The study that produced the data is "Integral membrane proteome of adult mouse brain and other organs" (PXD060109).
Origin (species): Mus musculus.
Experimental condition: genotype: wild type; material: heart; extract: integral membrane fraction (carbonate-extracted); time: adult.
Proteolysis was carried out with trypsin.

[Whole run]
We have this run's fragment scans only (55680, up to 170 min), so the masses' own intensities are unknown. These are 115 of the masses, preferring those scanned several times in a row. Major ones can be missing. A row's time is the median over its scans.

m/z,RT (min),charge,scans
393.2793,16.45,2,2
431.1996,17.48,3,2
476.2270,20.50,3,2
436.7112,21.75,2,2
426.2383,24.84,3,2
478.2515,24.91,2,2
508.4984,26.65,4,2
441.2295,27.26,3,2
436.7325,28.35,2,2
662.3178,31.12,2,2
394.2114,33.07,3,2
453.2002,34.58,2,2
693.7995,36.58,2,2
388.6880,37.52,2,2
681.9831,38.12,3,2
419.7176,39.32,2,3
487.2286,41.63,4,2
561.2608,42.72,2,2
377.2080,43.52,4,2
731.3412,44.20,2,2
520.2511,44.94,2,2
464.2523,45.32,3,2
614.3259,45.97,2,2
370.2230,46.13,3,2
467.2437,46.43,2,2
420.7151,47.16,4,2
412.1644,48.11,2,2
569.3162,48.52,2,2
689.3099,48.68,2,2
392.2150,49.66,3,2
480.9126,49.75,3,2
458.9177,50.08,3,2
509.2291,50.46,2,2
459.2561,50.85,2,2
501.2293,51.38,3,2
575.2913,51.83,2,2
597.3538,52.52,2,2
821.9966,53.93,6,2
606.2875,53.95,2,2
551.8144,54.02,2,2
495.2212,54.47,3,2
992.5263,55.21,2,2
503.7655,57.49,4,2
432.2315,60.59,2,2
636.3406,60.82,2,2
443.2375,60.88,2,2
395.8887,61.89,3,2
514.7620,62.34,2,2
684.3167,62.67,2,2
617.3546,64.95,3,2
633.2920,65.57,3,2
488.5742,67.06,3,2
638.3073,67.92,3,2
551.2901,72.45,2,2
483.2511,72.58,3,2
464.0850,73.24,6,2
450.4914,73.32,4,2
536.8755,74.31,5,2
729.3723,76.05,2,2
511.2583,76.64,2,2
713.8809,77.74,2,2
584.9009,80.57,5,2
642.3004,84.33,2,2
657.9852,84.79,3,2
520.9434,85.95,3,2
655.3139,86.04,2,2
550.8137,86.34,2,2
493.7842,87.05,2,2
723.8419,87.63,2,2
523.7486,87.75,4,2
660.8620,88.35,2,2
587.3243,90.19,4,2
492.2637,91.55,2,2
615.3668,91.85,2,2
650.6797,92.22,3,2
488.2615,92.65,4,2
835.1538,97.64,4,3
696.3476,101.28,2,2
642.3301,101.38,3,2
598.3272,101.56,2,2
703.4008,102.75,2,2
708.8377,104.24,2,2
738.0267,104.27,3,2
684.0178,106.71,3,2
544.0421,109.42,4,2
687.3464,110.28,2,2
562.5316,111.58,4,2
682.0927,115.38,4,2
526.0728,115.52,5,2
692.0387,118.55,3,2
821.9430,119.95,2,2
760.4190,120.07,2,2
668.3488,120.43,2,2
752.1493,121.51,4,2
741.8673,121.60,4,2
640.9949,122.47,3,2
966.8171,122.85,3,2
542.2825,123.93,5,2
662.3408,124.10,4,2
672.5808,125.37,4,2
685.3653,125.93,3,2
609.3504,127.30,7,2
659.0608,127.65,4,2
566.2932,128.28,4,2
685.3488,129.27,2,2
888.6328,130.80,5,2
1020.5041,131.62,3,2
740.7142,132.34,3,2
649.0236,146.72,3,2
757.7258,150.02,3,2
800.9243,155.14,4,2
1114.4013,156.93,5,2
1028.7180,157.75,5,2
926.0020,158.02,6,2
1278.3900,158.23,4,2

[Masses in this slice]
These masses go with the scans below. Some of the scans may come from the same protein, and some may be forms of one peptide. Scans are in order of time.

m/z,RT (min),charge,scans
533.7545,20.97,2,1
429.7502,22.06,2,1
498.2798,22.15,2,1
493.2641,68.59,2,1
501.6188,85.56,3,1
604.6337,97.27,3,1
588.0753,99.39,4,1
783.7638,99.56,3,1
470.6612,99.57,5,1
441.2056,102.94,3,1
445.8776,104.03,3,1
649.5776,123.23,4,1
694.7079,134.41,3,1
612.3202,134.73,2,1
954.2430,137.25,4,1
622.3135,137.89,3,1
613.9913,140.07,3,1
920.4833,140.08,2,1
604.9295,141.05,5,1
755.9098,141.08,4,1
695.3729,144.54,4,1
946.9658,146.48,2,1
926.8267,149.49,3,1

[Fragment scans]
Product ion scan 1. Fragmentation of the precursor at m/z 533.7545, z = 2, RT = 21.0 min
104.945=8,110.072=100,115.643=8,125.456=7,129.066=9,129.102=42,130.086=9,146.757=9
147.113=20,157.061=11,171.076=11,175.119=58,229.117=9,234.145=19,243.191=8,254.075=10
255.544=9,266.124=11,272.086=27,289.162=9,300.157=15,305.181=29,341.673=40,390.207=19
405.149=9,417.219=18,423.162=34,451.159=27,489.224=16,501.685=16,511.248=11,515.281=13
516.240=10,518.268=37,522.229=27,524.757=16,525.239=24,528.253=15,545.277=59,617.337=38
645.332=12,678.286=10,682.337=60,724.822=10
Top hit: (+27.99)-QDLHQQNR, fairly confident
Annotated peaks: imm. H (110.07); a1 (129.07); b1 (157.06); y1 (175.12); internal DL (229.12); b2-H2O (254.08); internal HQ (266.12); b2 (272.09); y2 (289.16); y5++ (341.67); y3 (417.22); b4 (522.23); p-NH3++ (525.24); y4-NH3 (528.25); y4 (545.28); y5 (682.34)

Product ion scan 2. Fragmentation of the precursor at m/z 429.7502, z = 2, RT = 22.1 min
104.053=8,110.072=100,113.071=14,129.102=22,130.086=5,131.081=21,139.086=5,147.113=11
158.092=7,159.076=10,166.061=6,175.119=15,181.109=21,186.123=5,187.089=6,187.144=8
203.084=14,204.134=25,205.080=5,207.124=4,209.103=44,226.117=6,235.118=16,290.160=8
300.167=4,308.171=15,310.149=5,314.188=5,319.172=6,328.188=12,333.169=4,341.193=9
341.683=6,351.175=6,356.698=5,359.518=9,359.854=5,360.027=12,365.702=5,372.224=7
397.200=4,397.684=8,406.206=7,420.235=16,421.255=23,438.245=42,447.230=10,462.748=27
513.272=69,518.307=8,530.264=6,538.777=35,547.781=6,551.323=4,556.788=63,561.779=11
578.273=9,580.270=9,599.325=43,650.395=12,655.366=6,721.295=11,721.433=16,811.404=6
Top hit: HAVIPHGK, confident
Annotated peaks: imm. H (110.07); y1-H2O (129.10); y1-NH3 (130.09); y1 (147.11); a2 (181.11); y2-H2O (186.12); y2 (204.13); b2 (209.10); b3-H2O (290.16); b3 (308.17); b6++ (328.19); y3 (341.19); b7++ (356.70); y4-H2O (420.24); b4 (421.26); y4 (438.25); b5 (518.31); y6 (650.40); b6 (655.37); y7 (721.43)

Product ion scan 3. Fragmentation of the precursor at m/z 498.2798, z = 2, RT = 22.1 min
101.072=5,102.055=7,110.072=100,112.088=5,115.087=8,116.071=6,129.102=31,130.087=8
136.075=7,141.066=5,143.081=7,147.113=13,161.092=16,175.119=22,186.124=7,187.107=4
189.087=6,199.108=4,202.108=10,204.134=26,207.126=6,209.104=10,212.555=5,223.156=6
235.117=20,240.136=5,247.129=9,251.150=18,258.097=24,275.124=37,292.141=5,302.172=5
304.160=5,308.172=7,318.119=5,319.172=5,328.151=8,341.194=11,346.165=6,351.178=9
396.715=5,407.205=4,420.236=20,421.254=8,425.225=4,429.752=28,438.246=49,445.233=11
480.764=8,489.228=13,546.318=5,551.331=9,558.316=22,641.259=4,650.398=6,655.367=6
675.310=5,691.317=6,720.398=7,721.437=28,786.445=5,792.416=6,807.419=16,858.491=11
Relative to scan 2, the neutral mass is about 137.06 Da heavier. Shared peaks include scan 2's y1, y2, y3, y4, y6 and y7. Moved by the same mass: that scan's b2 to 346.17 (b3 here), b3 to 445.23 (b4 here), b4 to 558.32 (b5 here), b5 to 655.37 (b6 here), b6 to 792.42 (b7 here).
Top hit: HHAVIPHGK, confident
Annotated peaks: imm. H (110.07); y1-H2O (129.10); y1-NH3 (130.09); y1 (147.11); y2-H2O (186.12); y2-NH3 (187.11); y2 (204.13); internal PH-CO (207.13); internal HA (209.10); internal PH (235.12); a2 (247.13); b2 (275.12); internal PHG (292.14); internal HAV (308.17); b3-H2O (328.15); y3 (341.19); b3 (346.17); b7++ (396.72); y4-H2O (420.24); internal HAVI (421.25); b8++ (425.23); y8++ (429.75); y4 (438.25); b4 (445.23); y5 (551.33); b5 (558.32); y6 (650.40); b6 (655.37); y7 (721.44); b7 (792.42); y8 (858.49)

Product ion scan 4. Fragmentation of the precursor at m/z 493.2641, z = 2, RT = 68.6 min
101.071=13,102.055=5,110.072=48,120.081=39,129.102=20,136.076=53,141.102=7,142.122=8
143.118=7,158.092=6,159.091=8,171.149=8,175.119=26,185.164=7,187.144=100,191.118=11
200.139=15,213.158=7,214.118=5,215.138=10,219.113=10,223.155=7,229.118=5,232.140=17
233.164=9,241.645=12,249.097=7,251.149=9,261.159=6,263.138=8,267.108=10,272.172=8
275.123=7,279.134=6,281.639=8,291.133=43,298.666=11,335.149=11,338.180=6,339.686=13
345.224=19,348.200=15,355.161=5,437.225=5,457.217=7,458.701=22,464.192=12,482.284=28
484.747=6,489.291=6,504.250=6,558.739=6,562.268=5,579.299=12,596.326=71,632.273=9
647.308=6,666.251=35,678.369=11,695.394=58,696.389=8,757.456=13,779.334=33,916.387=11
Top hit: (+27.99)-YVVNHLGR, fairly confident
Annotated peaks: imm. H (110.07); imm. Y (136.08); y1-NH3 (158.09); y1 (175.12); internal VN (214.12); internal HL-CO (223.16); y2 (232.14); y4++ (241.65); internal HL (251.15); a2 (263.14); b2 (291.13); y5++ (298.67); y6-NH3++ (339.69); y3 (345.22); y6++ (348.20); y4 (482.28); p-NH3++ (484.75); b4 (504.25); y5-NH3 (579.30); y5 (596.33); y6-NH3 (678.37); y6 (695.39)

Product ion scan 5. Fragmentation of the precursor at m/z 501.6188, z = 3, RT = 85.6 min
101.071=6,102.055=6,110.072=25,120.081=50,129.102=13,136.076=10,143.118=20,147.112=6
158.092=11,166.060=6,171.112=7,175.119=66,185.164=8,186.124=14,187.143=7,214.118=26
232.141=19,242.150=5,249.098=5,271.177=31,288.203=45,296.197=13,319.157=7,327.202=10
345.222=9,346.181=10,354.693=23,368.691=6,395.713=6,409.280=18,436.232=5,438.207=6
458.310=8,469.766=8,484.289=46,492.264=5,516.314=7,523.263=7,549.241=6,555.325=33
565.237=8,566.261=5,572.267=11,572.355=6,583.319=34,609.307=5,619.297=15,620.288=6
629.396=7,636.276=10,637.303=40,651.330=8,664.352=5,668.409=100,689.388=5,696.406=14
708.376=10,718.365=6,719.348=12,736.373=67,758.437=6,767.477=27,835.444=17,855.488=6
Top hit: AVQHSNVVIN(-17.03)LIGR, leaning
Annotated peaks: imm. Q (101.07); imm. H (110.07); a2 (143.12); y1-NH3 (158.09); b2 (171.11); y1 (175.12); internal NV-CO (186.12); internal NV (214.12); y2 (232.14); a3 (271.18); b6++ (319.16); y3 (345.22); b7++ (368.69); b4 (436.23); internal HSNV (438.21); y4 (458.31); b5 (523.26); y5 (555.33); a6 (609.31); b6-H2O (619.30); b6 (637.30); y6 (668.41); a7 (708.38); b7-H2O (718.37); b7-NH3 (719.35); b7 (736.37); y7 (767.48); b8 (835.44)

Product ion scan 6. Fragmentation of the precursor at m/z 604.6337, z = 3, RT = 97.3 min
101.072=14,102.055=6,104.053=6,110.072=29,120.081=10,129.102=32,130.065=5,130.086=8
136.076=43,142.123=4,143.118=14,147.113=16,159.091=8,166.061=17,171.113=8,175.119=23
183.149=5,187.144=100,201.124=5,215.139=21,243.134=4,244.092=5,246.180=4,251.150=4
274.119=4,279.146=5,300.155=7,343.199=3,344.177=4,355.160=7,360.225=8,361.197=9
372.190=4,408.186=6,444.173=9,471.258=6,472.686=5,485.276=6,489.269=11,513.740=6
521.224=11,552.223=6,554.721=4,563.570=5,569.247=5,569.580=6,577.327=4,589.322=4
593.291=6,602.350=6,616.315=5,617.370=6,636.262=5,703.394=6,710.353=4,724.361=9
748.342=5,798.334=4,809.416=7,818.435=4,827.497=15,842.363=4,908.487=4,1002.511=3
Top hit: TITLEVEPSDTIENVK + an aluminium ion in place of three protons (+23.958 Da) (site open), fairly confident
Annotated peaks: imm. E (102.06); y1-H2O (129.10); y1-NH3 (130.09); y1 (147.11); a2 (187.14); b2 (215.14); y2 (246.18); y3-NH3 (343.20); y3 (360.23); y4-H2O (471.26); y4 (489.27); y10-H2O++ (569.25); y5 (602.35); y6 (703.39); y7 (818.44); y9 (1002.51)

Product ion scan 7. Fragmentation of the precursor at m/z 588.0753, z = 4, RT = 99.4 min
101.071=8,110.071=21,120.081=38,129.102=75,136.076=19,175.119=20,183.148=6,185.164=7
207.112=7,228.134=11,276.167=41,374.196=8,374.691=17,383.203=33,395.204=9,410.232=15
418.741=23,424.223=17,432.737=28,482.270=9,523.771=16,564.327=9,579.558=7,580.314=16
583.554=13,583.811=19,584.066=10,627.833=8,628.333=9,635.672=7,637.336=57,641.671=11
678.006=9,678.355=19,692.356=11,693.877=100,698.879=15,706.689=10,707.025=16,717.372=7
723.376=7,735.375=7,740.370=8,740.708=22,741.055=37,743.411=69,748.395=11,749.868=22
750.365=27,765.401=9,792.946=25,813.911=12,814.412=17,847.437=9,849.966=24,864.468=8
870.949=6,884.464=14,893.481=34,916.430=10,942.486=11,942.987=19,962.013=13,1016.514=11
Top hit: KAVQHSNVVINLIGREWETR, confident
Annotated peaks: imm. Q (101.07); imm. H (110.07); y1 (175.12); internal VQ (228.13); y2 (276.17); b7-H2O++ (374.20); b7-NH3++ (374.69); b7++ (383.20); b8-NH3++ (424.22); b8++ (432.74); b9++ (482.27); y8++ (523.77); b5 (564.33); y9++ (580.31); y10-H2O++ (628.33); y10++ (637.34); y16+++ (641.67); y11++ (693.88); y12++ (743.41); b7 (765.40); y13++ (792.95); b8-NH3 (847.44); y14++ (849.97); b8 (864.47); y15++ (893.48); y7-NH3 (916.43); y16++ (962.01)

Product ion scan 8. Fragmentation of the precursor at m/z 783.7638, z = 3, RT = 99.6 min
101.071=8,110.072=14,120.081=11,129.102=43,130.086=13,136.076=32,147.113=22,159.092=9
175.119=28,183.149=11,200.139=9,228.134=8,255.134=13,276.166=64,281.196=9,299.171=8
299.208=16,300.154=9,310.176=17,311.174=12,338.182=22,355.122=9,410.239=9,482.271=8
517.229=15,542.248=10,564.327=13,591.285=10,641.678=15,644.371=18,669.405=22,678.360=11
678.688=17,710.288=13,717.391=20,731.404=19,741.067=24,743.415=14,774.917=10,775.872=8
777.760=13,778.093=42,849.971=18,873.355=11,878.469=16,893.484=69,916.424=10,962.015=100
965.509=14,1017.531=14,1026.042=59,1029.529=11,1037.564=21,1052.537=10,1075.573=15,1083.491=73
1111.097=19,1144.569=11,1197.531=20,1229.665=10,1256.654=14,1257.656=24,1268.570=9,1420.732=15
The same neutral mass as scan 7, in a different charge state and at about the same time. Recurring here: that scan's b5, b9++, y1, y2, y12++, y14++, y15++ and y16++.
Top hit: KAVQHSNVVINLIGREWETR, confident
Annotated peaks: imm. Q (101.07); imm. H (110.07); imm. W (159.09); y1 (175.12); b2 (200.14); internal VQ (228.13); y2 (276.17); b3-H2O (281.20); internal AVQ (299.17); b3 (299.21); b4-NH3 (410.24); b9++ (482.27); b5 (564.33); y4 (591.29); y18+++ (717.39); y19+++ (741.07); y12++ (743.42); p-H2O+++ (777.76); p-NH3+++ (778.09); y14++ (849.97); y15++ (893.48); y7-NH3 (916.42); y16++ (962.02); y17-NH3++ (1017.53); y17++ (1026.04); b18++ (1037.56); y18++ (1075.57); y19++ (1111.10)

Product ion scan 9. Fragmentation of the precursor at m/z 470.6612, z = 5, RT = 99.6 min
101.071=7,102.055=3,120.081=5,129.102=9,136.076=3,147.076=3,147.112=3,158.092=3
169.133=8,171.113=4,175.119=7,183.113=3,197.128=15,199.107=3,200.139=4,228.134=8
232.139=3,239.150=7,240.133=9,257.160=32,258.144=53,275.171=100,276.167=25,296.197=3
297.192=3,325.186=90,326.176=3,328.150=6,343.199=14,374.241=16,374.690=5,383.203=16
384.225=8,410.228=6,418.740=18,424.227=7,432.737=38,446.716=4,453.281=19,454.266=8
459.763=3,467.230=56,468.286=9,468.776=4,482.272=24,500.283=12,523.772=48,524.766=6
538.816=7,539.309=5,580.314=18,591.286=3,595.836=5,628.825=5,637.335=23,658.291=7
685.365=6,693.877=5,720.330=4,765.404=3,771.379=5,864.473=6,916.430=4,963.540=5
Same neutral mass as scan 8, at another charge and at about the same time. Recurring here: scan 8's b2, b9++, y1, y2 and y4.
Top hit: KAVQHSNVVINLIGREWETR, confident
Annotated peaks: imm. Q (101.07); imm. E (102.06); y1-NH3 (158.09); y1 (175.12); b2-NH3 (183.11); b2 (200.14); y2 (276.17); b7-NH3++ (374.69); b7++ (383.20); b8-NH3++ (424.23); b8++ (432.74); y7++ (467.23); b9++ (482.27); y8++ (523.77); b10++ (538.82); y9++ (580.31); y4 (591.29); b11++ (595.84); y10-NH3++ (628.83); y10++ (637.34); y11-NH3++ (685.37); y11++ (693.88); y5 (720.33); b7 (765.40); b8 (864.47); y7-NH3 (916.43); b9 (963.54)

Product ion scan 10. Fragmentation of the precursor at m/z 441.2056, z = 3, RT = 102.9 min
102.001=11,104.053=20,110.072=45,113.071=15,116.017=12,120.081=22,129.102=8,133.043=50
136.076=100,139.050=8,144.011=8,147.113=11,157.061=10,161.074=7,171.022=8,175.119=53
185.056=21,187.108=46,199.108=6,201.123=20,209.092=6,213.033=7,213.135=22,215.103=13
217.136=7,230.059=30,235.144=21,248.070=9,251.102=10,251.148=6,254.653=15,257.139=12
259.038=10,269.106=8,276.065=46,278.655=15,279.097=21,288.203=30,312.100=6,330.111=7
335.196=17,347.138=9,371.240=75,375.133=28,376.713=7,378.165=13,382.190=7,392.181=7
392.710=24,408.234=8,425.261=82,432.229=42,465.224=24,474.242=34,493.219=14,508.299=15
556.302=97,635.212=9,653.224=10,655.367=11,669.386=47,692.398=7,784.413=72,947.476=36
Top hit: C(+57.02)DVYDIMHLR, confident
Annotated peaks: imm. M (104.05); imm. H (110.07); a1 (133.04); imm. Y (136.08); y1 (175.12); internal DV-CO (187.11); y3++ (213.14); internal DV (215.10); a2 (248.07); internal YD-CO (251.10); internal HL (251.15); internal MH (269.11); b2 (276.07); y4++ (278.66); internal YD (279.10); y2 (288.20); y5++ (335.20); a3 (347.14); b3 (375.13); internal DVY (378.17); internal IMH (382.19); internal YDI (392.18); y6++ (392.71); y3-NH3 (408.23); y3 (425.26); y7++ (474.24); y4 (556.30); b5-H2O (635.21); b5 (653.22); y5 (669.39); y6 (784.41); y7 (947.48)

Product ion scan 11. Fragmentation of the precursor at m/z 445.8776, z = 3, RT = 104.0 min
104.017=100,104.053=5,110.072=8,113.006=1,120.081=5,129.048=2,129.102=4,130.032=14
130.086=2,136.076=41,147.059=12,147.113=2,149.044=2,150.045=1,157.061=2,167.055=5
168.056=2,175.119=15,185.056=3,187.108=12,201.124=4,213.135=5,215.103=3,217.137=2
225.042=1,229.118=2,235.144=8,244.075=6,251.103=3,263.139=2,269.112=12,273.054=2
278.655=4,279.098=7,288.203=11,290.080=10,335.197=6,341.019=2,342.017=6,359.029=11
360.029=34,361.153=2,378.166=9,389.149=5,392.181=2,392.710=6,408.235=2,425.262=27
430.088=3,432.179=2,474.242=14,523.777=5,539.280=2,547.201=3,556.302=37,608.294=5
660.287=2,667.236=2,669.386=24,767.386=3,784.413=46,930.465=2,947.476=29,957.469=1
Top hit: unknown

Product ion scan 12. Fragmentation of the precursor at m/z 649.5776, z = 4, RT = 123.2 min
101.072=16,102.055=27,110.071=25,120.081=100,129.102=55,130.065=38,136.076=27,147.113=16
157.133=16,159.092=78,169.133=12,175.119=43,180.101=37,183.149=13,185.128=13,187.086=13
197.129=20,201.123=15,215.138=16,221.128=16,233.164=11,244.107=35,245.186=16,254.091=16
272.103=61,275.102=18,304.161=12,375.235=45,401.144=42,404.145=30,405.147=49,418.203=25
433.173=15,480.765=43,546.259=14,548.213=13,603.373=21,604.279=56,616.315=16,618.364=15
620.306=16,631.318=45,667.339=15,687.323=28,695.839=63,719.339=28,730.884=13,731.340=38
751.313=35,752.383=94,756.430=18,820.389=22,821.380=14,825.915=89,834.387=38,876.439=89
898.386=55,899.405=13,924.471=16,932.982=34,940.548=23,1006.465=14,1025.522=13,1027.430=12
Top hit: LM(+15.99)GDLGQLTFLEWDARDKDSIR, confident
Annotated peaks: imm. Q (101.07); imm. E (102.06); imm. F (120.08); imm. W (159.09); y1 (175.12); b2-CH4SO (197.13); internal SI (201.12); internal LT (215.14); y3 (375.24); b4 (433.17); y8++ (480.77); b5 (546.26); y5 (618.36); y10++ (631.32); b7-CH4SO (667.34); y11-NH3++ (687.32); y11++ (695.84); b7 (731.34); y12++ (752.38); y13++ (825.92); y14++ (876.44); y15-NH3++ (924.47); y15++ (932.98); y17++ (1025.52)

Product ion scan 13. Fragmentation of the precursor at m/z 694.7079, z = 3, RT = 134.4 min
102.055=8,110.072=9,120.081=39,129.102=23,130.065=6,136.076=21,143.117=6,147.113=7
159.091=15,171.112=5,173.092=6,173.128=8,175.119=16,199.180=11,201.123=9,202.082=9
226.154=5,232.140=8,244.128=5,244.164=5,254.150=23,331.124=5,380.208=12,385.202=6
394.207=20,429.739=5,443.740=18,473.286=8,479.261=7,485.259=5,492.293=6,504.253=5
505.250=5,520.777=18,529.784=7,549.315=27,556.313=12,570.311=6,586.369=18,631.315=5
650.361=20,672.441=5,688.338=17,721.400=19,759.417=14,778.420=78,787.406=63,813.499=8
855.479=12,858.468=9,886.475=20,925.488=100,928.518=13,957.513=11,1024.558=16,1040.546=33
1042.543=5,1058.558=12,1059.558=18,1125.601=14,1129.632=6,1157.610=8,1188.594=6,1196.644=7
Top hit: GGRSSVSGVVATVFGATGFLGR, confident
Annotated peaks: imm. F (120.08); internal VA-CO (143.12); internal VA (171.11); internal AT (173.09); internal TV-CO (173.13); y1 (175.12); internal TV (201.12); y2 (232.14); internal VSG (244.13); b9-H2O++ (385.20); b9++ (394.21); b10++ (443.74); b11++ (479.26); y4 (492.29); b12-H2O++ (520.78); b12++ (529.78); y5 (549.32); b13-H2O++ (570.31); b7 (631.32); y6 (650.36); b8 (688.34); y7 (721.40); y8 (778.42); b9 (787.41); b10 (886.48); y9 (925.49); b11 (957.51); y10 (1024.56); b12-H2O (1040.55); b12 (1058.56); y11 (1125.60); y12 (1196.64)

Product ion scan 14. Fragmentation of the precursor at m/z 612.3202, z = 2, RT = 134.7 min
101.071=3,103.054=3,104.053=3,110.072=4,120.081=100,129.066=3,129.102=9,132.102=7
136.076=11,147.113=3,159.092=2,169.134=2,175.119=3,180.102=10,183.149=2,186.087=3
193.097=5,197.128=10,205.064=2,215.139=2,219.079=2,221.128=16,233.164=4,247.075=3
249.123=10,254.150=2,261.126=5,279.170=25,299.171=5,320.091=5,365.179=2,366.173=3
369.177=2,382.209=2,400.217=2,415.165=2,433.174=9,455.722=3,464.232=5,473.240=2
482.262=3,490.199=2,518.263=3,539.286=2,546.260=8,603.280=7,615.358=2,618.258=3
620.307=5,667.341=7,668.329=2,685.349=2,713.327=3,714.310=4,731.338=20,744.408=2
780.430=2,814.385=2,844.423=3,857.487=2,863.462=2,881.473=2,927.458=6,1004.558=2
Relative to scan 12, this peptide measures about 1371.66 Da lighter. Recurring here: that scan's b4, b5 and b7.
Top hit: LM(+15.99)GDLGQLTFL, confident
Annotated peaks: imm. Q (101.07); imm. M (104.05); imm. F (120.08); y1 (132.10); internal GQ (186.09); b2-CH4SO (197.13); internal M(+15.99)G (205.06); internal LT (215.14); internal TF-CO (221.13); internal TF (249.12); b3-CH4SO (254.15); b2 (261.13); y2 (279.17); internal LGQ (299.17); internal M(+15.99)GD (320.09); b4-CH4SO (369.18); internal GQLT (400.22); b4-H2O (415.17); b4 (433.17); b5-CH4SO (482.26); a5 (518.26); b6-CH4SO (539.29); b5 (546.26); b6 (603.28); b7-CH4SO (667.34); b7-H2O (713.33); b7-NH3 (714.31); b7 (731.34); b8-CH4SO (780.43); b8 (844.42); b9-CH4SO (881.47); b9-H2O (927.46)

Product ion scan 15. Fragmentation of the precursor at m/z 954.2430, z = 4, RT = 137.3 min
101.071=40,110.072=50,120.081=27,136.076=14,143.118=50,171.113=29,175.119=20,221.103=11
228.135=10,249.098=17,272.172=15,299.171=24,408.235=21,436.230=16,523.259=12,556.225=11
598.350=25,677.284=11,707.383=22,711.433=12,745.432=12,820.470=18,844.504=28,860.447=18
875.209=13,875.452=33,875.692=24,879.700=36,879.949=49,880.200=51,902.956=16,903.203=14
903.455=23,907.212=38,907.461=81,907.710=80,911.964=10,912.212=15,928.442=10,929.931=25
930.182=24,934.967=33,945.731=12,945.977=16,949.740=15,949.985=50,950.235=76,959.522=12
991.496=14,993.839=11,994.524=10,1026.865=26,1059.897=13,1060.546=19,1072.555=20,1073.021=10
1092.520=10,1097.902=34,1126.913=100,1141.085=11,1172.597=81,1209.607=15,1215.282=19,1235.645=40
Top hit: AVQHSNVVINLIGREWETRNFDFEDVFVNIPR, fairly confident
Annotated peaks: imm. Q (101.07); imm. H (110.07); imm. F (120.08); a2 (143.12); b2 (171.11); y1 (175.12); internal VQ (228.14); y2 (272.17); b3 (299.17); a4 (408.24); b4 (436.23); b5 (523.26); y6 (745.43); y7 (844.50); b22+++ (860.45); y29++++ (879.70); y29++++ M+1 (879.95); y29++++ M+2 (880.20); y15++ (934.97); p-H2O++++ (949.74); p-NH3++++ (949.99); p-NH3++++ M+1 (950.24); y8 (959.52); y24+++ (993.84); y25+++ (1026.87); y26+++ (1059.90); y17++ (1092.52); y27+++ (1097.90); y28+++ (1126.91); y29+++ (1172.60); y30+++ (1215.28); y10 (1235.65)

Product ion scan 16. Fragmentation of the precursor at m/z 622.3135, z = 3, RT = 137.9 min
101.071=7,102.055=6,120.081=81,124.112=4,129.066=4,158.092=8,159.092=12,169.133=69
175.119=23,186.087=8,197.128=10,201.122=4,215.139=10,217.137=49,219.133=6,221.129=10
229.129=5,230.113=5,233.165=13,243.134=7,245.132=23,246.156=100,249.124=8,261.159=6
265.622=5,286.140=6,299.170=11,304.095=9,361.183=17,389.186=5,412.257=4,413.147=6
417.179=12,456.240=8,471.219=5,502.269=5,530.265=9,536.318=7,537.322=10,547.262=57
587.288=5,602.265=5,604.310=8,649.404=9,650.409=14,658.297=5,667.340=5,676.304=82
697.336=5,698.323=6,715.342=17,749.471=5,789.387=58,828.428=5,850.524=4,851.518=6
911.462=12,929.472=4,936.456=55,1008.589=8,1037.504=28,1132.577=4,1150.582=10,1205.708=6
Top hit: LMGDLGQLTFLEWDAR, confident
Annotated peaks: imm. Q (101.07); imm. E (102.06); imm. F (120.08); y1-NH3 (158.09); imm. W (159.09); y1 (175.12); internal GQ (186.09); internal LT-H2O (197.13); internal LT (215.14); a2 (217.14); internal TF-CO (221.13); y2-NH3 (229.13); internal FL-CO (233.17); internal LE (243.13); b2 (245.13); y2 (246.16); internal TF (249.12); internal FL (261.16); y4-NH3++ (265.62); internal GDL (286.14); internal LGQ (299.17); internal MGD (304.10); y3 (361.18); a4 (389.19); internal LGQL (412.26); b4 (417.18); a5 (502.27); b5 (530.27); y4 (547.26); b6 (587.29); y5-H2O (658.30); y5 (676.30); b7-H2O (697.34); b7-NH3 (698.32); b7 (715.34); y6 (789.39); b8 (828.43); b9-H2O (911.46); b9 (929.47); y7 (936.46); y8 (1037.50); y9-H2O (1132.58); y9 (1150.58)

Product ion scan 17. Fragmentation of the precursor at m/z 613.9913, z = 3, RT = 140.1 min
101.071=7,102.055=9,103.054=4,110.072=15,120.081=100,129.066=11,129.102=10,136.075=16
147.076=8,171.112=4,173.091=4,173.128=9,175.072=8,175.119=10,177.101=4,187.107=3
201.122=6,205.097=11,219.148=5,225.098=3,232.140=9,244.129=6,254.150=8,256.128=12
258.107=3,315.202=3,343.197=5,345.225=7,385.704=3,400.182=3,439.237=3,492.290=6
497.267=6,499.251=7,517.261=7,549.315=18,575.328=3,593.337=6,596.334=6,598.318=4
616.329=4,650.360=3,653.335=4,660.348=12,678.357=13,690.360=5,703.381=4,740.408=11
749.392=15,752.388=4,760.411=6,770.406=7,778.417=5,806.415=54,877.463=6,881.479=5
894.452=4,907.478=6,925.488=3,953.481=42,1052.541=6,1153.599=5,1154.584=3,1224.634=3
Compared with scan 13, this peptide measures about 242.15 Da lighter. Recurring here: scan 13's y1, y2, y4 and y5.
Top hit: SSVSGVVATVFGAT(+27.99)GFLGR, fairly confident
Annotated peaks: internal GA-CO (101.07); imm. F (120.08); internal GA (129.07); a2 (147.08); internal VA (171.11); internal AT (173.09); internal TV-CO (173.13); b2 (175.07); y1 (175.12); internal FG-CO (177.10); internal SV (187.11); internal TV (201.12); internal FG (205.10); y2 (232.14); internal VSG (244.13); b3-H2O (256.13); internal GAT(+27.99) (258.11); internal VSGV (343.20); y3 (345.23); b5-H2O (400.18); y4 (492.29); b6-H2O (499.25); b6 (517.26); y5 (549.32); b7-H2O (598.32); b7 (616.33); y6-H2O (660.35); y6 (678.36); y14-NH3++ (703.38); y15++ (740.41); y7 (749.39); b9-H2O (770.41); y8 (806.42); y9 (953.48); y10 (1052.54); y11 (1153.60); y12 (1224.63)

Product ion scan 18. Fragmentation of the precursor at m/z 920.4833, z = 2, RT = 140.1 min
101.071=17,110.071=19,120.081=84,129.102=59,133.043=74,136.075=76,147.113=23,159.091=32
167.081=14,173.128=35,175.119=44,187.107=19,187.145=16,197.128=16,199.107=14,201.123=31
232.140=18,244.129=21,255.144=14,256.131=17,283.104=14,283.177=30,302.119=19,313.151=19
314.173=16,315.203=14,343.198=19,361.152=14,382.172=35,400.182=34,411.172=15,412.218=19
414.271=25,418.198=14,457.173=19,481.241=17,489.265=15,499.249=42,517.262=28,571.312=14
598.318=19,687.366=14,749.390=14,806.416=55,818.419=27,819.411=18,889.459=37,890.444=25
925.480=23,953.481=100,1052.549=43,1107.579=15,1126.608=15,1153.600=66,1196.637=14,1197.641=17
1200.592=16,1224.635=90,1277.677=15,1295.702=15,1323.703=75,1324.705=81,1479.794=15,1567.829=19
Same neutral mass as scan 17, at another charge and at about the same time. Recurring here: scan 17's y1, y2, y7, y8, y9, y10, y11 and y12.
Top hit: SSVSGVVATVFGAT(+27.99)GFLGR, leaning
Annotated peaks: imm. F (120.08); internal TV-CO (173.13); y1 (175.12); internal SV (187.11); internal TV (201.12); y2 (232.14); internal VSG (244.13); b3-H2O (256.13); internal VSGV (343.20); b5-H2O (400.18); b5 (418.20); a6 (489.27); b6-H2O (499.25); b6 (517.26); b7-H2O (598.32); b8 (687.37); y7 (749.39); y8 (806.42); y9 (953.48); y10 (1052.55); y11 (1153.60); y12 (1224.64); y13 (1323.70); y13 M+1 (1324.71); y15 (1479.79)

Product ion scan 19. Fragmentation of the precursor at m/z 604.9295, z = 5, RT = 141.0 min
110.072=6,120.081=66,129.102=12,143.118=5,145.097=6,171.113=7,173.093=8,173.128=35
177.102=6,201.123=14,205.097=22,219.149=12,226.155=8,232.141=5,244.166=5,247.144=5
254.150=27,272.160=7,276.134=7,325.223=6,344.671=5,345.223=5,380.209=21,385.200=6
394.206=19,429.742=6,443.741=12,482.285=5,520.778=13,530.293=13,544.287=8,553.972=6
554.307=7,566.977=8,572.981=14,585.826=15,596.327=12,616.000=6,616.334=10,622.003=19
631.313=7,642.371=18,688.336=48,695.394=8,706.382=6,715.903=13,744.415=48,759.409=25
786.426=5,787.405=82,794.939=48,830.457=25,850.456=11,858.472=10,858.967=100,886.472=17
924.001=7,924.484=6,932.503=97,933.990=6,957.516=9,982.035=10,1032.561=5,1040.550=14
Against scan 13, this peptide measures about 938.51 Da heavier. Shared peaks include scan 13's b7, b8, b9, b9++, b10, b10++, b11 and y2.
Top hit: GGRSSVSGVVATVFGATGFLGRYVVNHLGR, confident
Annotated peaks: imm. H (110.07); imm. F (120.08); internal VA-CO (143.12); internal AT-CO (145.10); internal VA (171.11); internal AT (173.09); internal TV-CO (173.13); internal FG-CO (177.10); internal TV (201.12); internal FG (205.10); internal VF-CO (219.15); y2 (232.14); internal VF (247.14); internal VAT-H2O (254.15); internal VAT (272.16); internal FGA (276.13); b8++ (344.67); y3 (345.22); b9-H2O++ (385.20); b9++ (394.21); b10++ (443.74); y4 (482.29); b12-H2O++ (520.78); y14+++ (530.29); b6 (544.29); y15+++ (553.97); y15+++ M+1 (554.31); y16+++ (572.98); y10++ (585.83); y5 (596.33); y17+++ (622.00); b7 (631.31); y11++ (642.37); b8 (688.34); y6 (695.39); y12++ (715.90); y13++ (744.42); a9 (759.41); y14-NH3++ (786.43); b9 (787.41); y14++ (794.94); y15++ (830.46); y16-NH3++ (850.46); y16++ (858.97); b10 (886.47); y17++ (932.50); b11 (957.52); y18++ (982.04); b22++ (1032.56); b12-H2O (1040.55)

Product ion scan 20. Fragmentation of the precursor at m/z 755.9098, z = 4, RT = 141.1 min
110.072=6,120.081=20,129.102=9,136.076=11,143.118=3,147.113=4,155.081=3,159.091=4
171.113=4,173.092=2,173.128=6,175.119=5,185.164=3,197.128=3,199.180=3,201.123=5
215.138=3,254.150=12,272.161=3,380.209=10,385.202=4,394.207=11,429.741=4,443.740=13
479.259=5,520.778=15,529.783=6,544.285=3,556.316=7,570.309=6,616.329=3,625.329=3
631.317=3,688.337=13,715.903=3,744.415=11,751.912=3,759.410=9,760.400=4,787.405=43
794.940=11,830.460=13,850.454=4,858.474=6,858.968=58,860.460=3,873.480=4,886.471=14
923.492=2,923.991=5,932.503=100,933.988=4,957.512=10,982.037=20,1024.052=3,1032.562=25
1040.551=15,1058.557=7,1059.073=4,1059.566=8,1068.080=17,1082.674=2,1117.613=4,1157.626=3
Same neutral mass as scan 19, at another charge and at about the same time. The peaks in common include that scan's b22++, y12++, y13++, y14++, y15++, y16++, y17++ and y18++.
Top hit: GGRSSVSGVVATVFGATGFLGRYVVNHLGR, confident
Annotated peaks: imm. H (110.07); imm. F (120.08); imm. Y (136.08); internal VA-CO (143.12); internal AT-H2O (155.08); internal VA (171.11); internal AT (173.09); internal TV-CO (173.13); y1 (175.12); internal TV (201.12); internal VAT-H2O (254.15); internal VAT (272.16); b9-H2O++ (385.20); b9++ (394.21); b10++ (443.74); b11++ (479.26); b12-H2O++ (520.78); b12++ (529.78); b6 (544.29); b13-H2O++ (570.31); b7 (631.32); b8 (688.34); y12++ (715.90); y13++ (744.42); a9 (759.41); b9 (787.41); y14++ (794.94); y15++ (830.46); y16-NH3++ (850.45); a10 (858.47); y16++ (858.97); b10 (886.47); y17-H2O++ (923.49); y17-NH3++ (923.99); y17++ (932.50); b11 (957.51); y18++ (982.04); b22++ (1032.56); b12-H2O (1040.55); b12 (1058.56); y20-H2O++ (1059.07); y20-NH3++ (1059.57); y20++ (1068.08); y21++ (1117.61); b13 (1157.63)

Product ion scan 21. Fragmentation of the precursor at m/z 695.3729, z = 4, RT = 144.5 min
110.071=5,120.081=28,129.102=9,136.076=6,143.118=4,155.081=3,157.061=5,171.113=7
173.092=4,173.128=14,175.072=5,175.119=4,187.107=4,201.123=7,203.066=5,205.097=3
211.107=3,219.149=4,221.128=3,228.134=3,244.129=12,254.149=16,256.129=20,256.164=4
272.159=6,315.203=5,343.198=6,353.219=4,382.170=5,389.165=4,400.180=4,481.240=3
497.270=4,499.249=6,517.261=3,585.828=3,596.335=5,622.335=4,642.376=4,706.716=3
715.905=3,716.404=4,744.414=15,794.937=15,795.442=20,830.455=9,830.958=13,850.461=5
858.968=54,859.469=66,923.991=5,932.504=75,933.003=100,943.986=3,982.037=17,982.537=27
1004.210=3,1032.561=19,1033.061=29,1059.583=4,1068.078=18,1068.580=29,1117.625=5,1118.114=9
Top hit: SSVS(+27.99)GVVATVFGATGFLGRYVVNHLGR, tentative
Annotated peaks: imm. H (110.07); imm. F (120.08); imm. Y (136.08); internal VA-CO (143.12); internal AT-H2O (155.08); b2-H2O (157.06); internal VA (171.11); internal AT (173.09); internal TV-CO (173.13); b2 (175.07); y1 (175.12); internal SV (187.11); internal TV (201.12); internal FG (205.10); internal VAT-H2O (254.15); b3-H2O (256.13); internal GVV (256.16); internal VAT (272.16); b4 (389.17); y10++ (585.83); y11++ (642.38); y12++ (715.91); y12++ M+1 (716.40); y13++ (744.41); y14++ (794.94); y14++ M+1 (795.44); y15++ (830.46); y15++ M+1 (830.96); y16-NH3++ (850.46); y16++ (858.97); y16++ M+1 (859.47); y17-NH3++ (923.99); y17++ (932.50); y17++ M+1 (933.00); y18++ (982.04); y18++ M+1 (982.54); y19++ (1032.56); y19++ M+1 (1033.06); y20++ (1068.08); y20++ M+1 (1068.58); y21++ (1117.63)

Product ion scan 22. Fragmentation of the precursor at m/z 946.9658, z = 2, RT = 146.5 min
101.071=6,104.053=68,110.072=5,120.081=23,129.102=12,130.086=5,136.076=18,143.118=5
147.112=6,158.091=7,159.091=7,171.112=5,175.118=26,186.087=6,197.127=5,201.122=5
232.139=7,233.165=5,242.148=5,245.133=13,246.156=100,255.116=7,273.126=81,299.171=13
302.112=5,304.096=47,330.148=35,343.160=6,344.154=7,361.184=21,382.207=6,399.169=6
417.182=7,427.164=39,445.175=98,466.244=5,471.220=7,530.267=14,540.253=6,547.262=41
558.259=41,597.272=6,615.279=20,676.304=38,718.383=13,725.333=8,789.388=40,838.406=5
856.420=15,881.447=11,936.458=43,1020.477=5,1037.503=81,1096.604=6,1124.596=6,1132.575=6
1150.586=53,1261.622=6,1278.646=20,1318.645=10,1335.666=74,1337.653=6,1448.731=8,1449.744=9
Relative to scan 16, this peptide measures about 28.00 Da heavier. The peaks in common include that scan's y2, y3, y4, y5, y6, y7, y8 and y9. Shifted by that mass: scan 16's b2 to 273.13, b4 to 445.18, b5 to 558.26, b6 to 615.28, b8 to 856.42.
Top hit: (+27.99)-LMGDLGQLTFLEWDAR, fairly confident
Annotated peaks: imm. Q (101.07); imm. M (104.05); imm. F (120.08); internal LG-CO (143.12); y1-NH3 (158.09); imm. W (159.09); internal LG (171.11); y1 (175.12); internal GQ (186.09); internal QL (242.15); a2 (245.13); y2 (246.16); b2-H2O (255.12); b2 (273.13); internal LGQ (299.17); internal WD (302.11); internal MGD (304.10); b3 (330.15); internal GDLG (343.16); y3-NH3 (344.15); y3 (361.18); a4 (417.18); b4-H2O (427.16); b4 (445.18); a5 (530.27); b5-H2O (540.25); y4 (547.26); b5 (558.26); b6-H2O (597.27); b6 (615.28); y5 (676.30); b7-H2O (725.33); y6 (789.39); b8-H2O (838.41); b8 (856.42); y7 (936.46); y8-NH3 (1020.48); y8 (1037.50); y9-H2O (1132.58); y9 (1150.59); y10-NH3 (1261.62); y10 (1278.65); y11-NH3 (1318.65); y11 (1335.67)

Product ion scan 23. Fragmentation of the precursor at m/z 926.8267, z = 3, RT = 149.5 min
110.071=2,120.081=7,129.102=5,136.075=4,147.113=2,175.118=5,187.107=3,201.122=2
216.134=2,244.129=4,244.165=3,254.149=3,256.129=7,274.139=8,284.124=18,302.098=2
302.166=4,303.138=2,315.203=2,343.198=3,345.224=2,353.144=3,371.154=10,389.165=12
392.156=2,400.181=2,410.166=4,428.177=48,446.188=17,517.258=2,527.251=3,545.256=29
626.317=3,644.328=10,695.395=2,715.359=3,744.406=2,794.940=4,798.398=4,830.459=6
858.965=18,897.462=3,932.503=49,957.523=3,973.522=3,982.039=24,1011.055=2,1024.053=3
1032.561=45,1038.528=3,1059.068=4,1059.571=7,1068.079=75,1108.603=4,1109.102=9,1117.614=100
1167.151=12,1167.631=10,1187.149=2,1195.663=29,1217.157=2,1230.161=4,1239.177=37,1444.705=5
Relative to scan 4, the neutral mass is about 1792.94 Da heavier. Shared peaks include scan 4's y1, y3 and y6.
Top hit: (+27.99)-SSVSGVVATVFGATGFLGRYVVNHLGR, tentative / S(+27.99)SVSGVVATVFGATGFLGRYVVNHLGR, doubtful / SS(+27.99)VSGVVATVFGATGFLGRYVVNHLGR, doubtful
Too few site-determining ions to place the modification firmly.
Annotated peaks (first sequence): imm. H (110.07); imm. F (120.08); imm. Y (136.08); y1 (175.12); internal SV (187.11); internal TV (201.12); internal VSG (244.13); a3 (274.14); b3-H2O (284.12); internal VSGV (343.20); y3 (345.22); b4-H2O (371.15); b4 (389.17); b5-H2O (428.18); b5 (446.19); a6 (517.26); b6-H2O (527.25); b6 (545.26); b7-H2O (626.32); b7 (644.33); y6 (695.40); b8 (715.36); y13++ (744.41); y14++ (794.94); b9-H2O (798.40); y15++ (830.46); y16++ (858.97); b10-H2O (897.46); y17++ (932.50); y8 (957.52); y18-NH3++ (973.52); y18++ (982.04); y19-NH3++ (1024.05); y19++ (1032.56); y20-H2O++ (1059.07); y20-NH3++ (1059.57); y20++ (1068.08); y21-H2O++ (1108.60); y21-NH3++ (1109.10); y21++ (1117.61); y22++ (1167.15); y23-NH3++ (1187.15); y23++ (1195.66); y24-H2O++ (1230.16); y24++ (1239.18)

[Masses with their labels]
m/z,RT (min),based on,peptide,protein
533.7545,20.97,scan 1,(+27.99)-QDLHQQNR,Emp2
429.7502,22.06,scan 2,HAVIPHGK,Ndufa9
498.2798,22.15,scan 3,HHAVIPHGK,Ndufa9
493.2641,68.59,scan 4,(+27.99)-YVVNHLGR,Ndufa9
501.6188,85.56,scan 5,AVQHSNVVIN(-17.03)LIGR (uncertain),"Ndufa9, if the peptide is right"
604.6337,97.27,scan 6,"TITLEVEPSDTIENVK and an aluminium ion in place of three protons (+23.958 Da), position not fixed by the fragments",Rps27a (or a close relative)
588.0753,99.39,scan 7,KAVQHSNVVINLIGREWETR,Ndufa9
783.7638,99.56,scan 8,KAVQHSNVVINLIGREWETR,Ndufa9
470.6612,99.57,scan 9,KAVQHSNVVINLIGREWETR,Ndufa9
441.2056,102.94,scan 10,C(+57.02)DVYDIMHLR,Ndufa9
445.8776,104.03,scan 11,unknown,-
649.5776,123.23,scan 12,LM(+15.99)GDLGQLTFLEWDARDKDSIR,Ndufa9
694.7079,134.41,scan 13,GGRSSVSGVVATVFGATGFLGR,Ndufa9
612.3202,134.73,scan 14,LM(+15.99)GDLGQLTFL,Ndufa9
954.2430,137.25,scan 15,AVQHSNVVINLIGREWETRNFDFEDVFVNIPR,Ndufa9
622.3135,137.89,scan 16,LMGDLGQLTFLEWDAR,Ndufa9
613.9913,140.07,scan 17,SSVSGVVATVFGAT(+27.99)GFLGR,Ndufa9
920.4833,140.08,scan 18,SSVSGVVATVFGAT(+27.99)GFLGR (uncertain),"Ndufa9, if the peptide is right"
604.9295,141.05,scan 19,GGRSSVSGVVATVFGATGFLGRYVVNHLGR,Ndufa9
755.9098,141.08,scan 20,GGRSSVSGVVATVFGATGFLGRYVVNHLGR,Ndufa9
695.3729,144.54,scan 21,SSVS(+27.99)GVVATVFGATGFLGRYVVNHLGR (only a guess),"Ndufa9, if the peptide is right"
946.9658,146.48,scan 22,(+27.99)-LMGDLGQLTFLEWDAR,Ndufa9
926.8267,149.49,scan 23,(+27.99)-SSVSGVVATVFGATGFLGRYVVNHLGR (site uncertain),Ndufa9

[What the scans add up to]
- Scans 2, 3, 4, 7, 8, 9, 10, 12, 13, 14, 15, 16, 17, 19, 20, 22 and 23: 13 peptides of NADH dehydrogenase [ubiquinone] 1 alpha subcomplex subunit 9, mitochondrial (Ndufa9, Q9DC69). These scans cover residues 37-75 and 86-150 of its 377 residues. Scans 5, 18 and 21 may belong here too.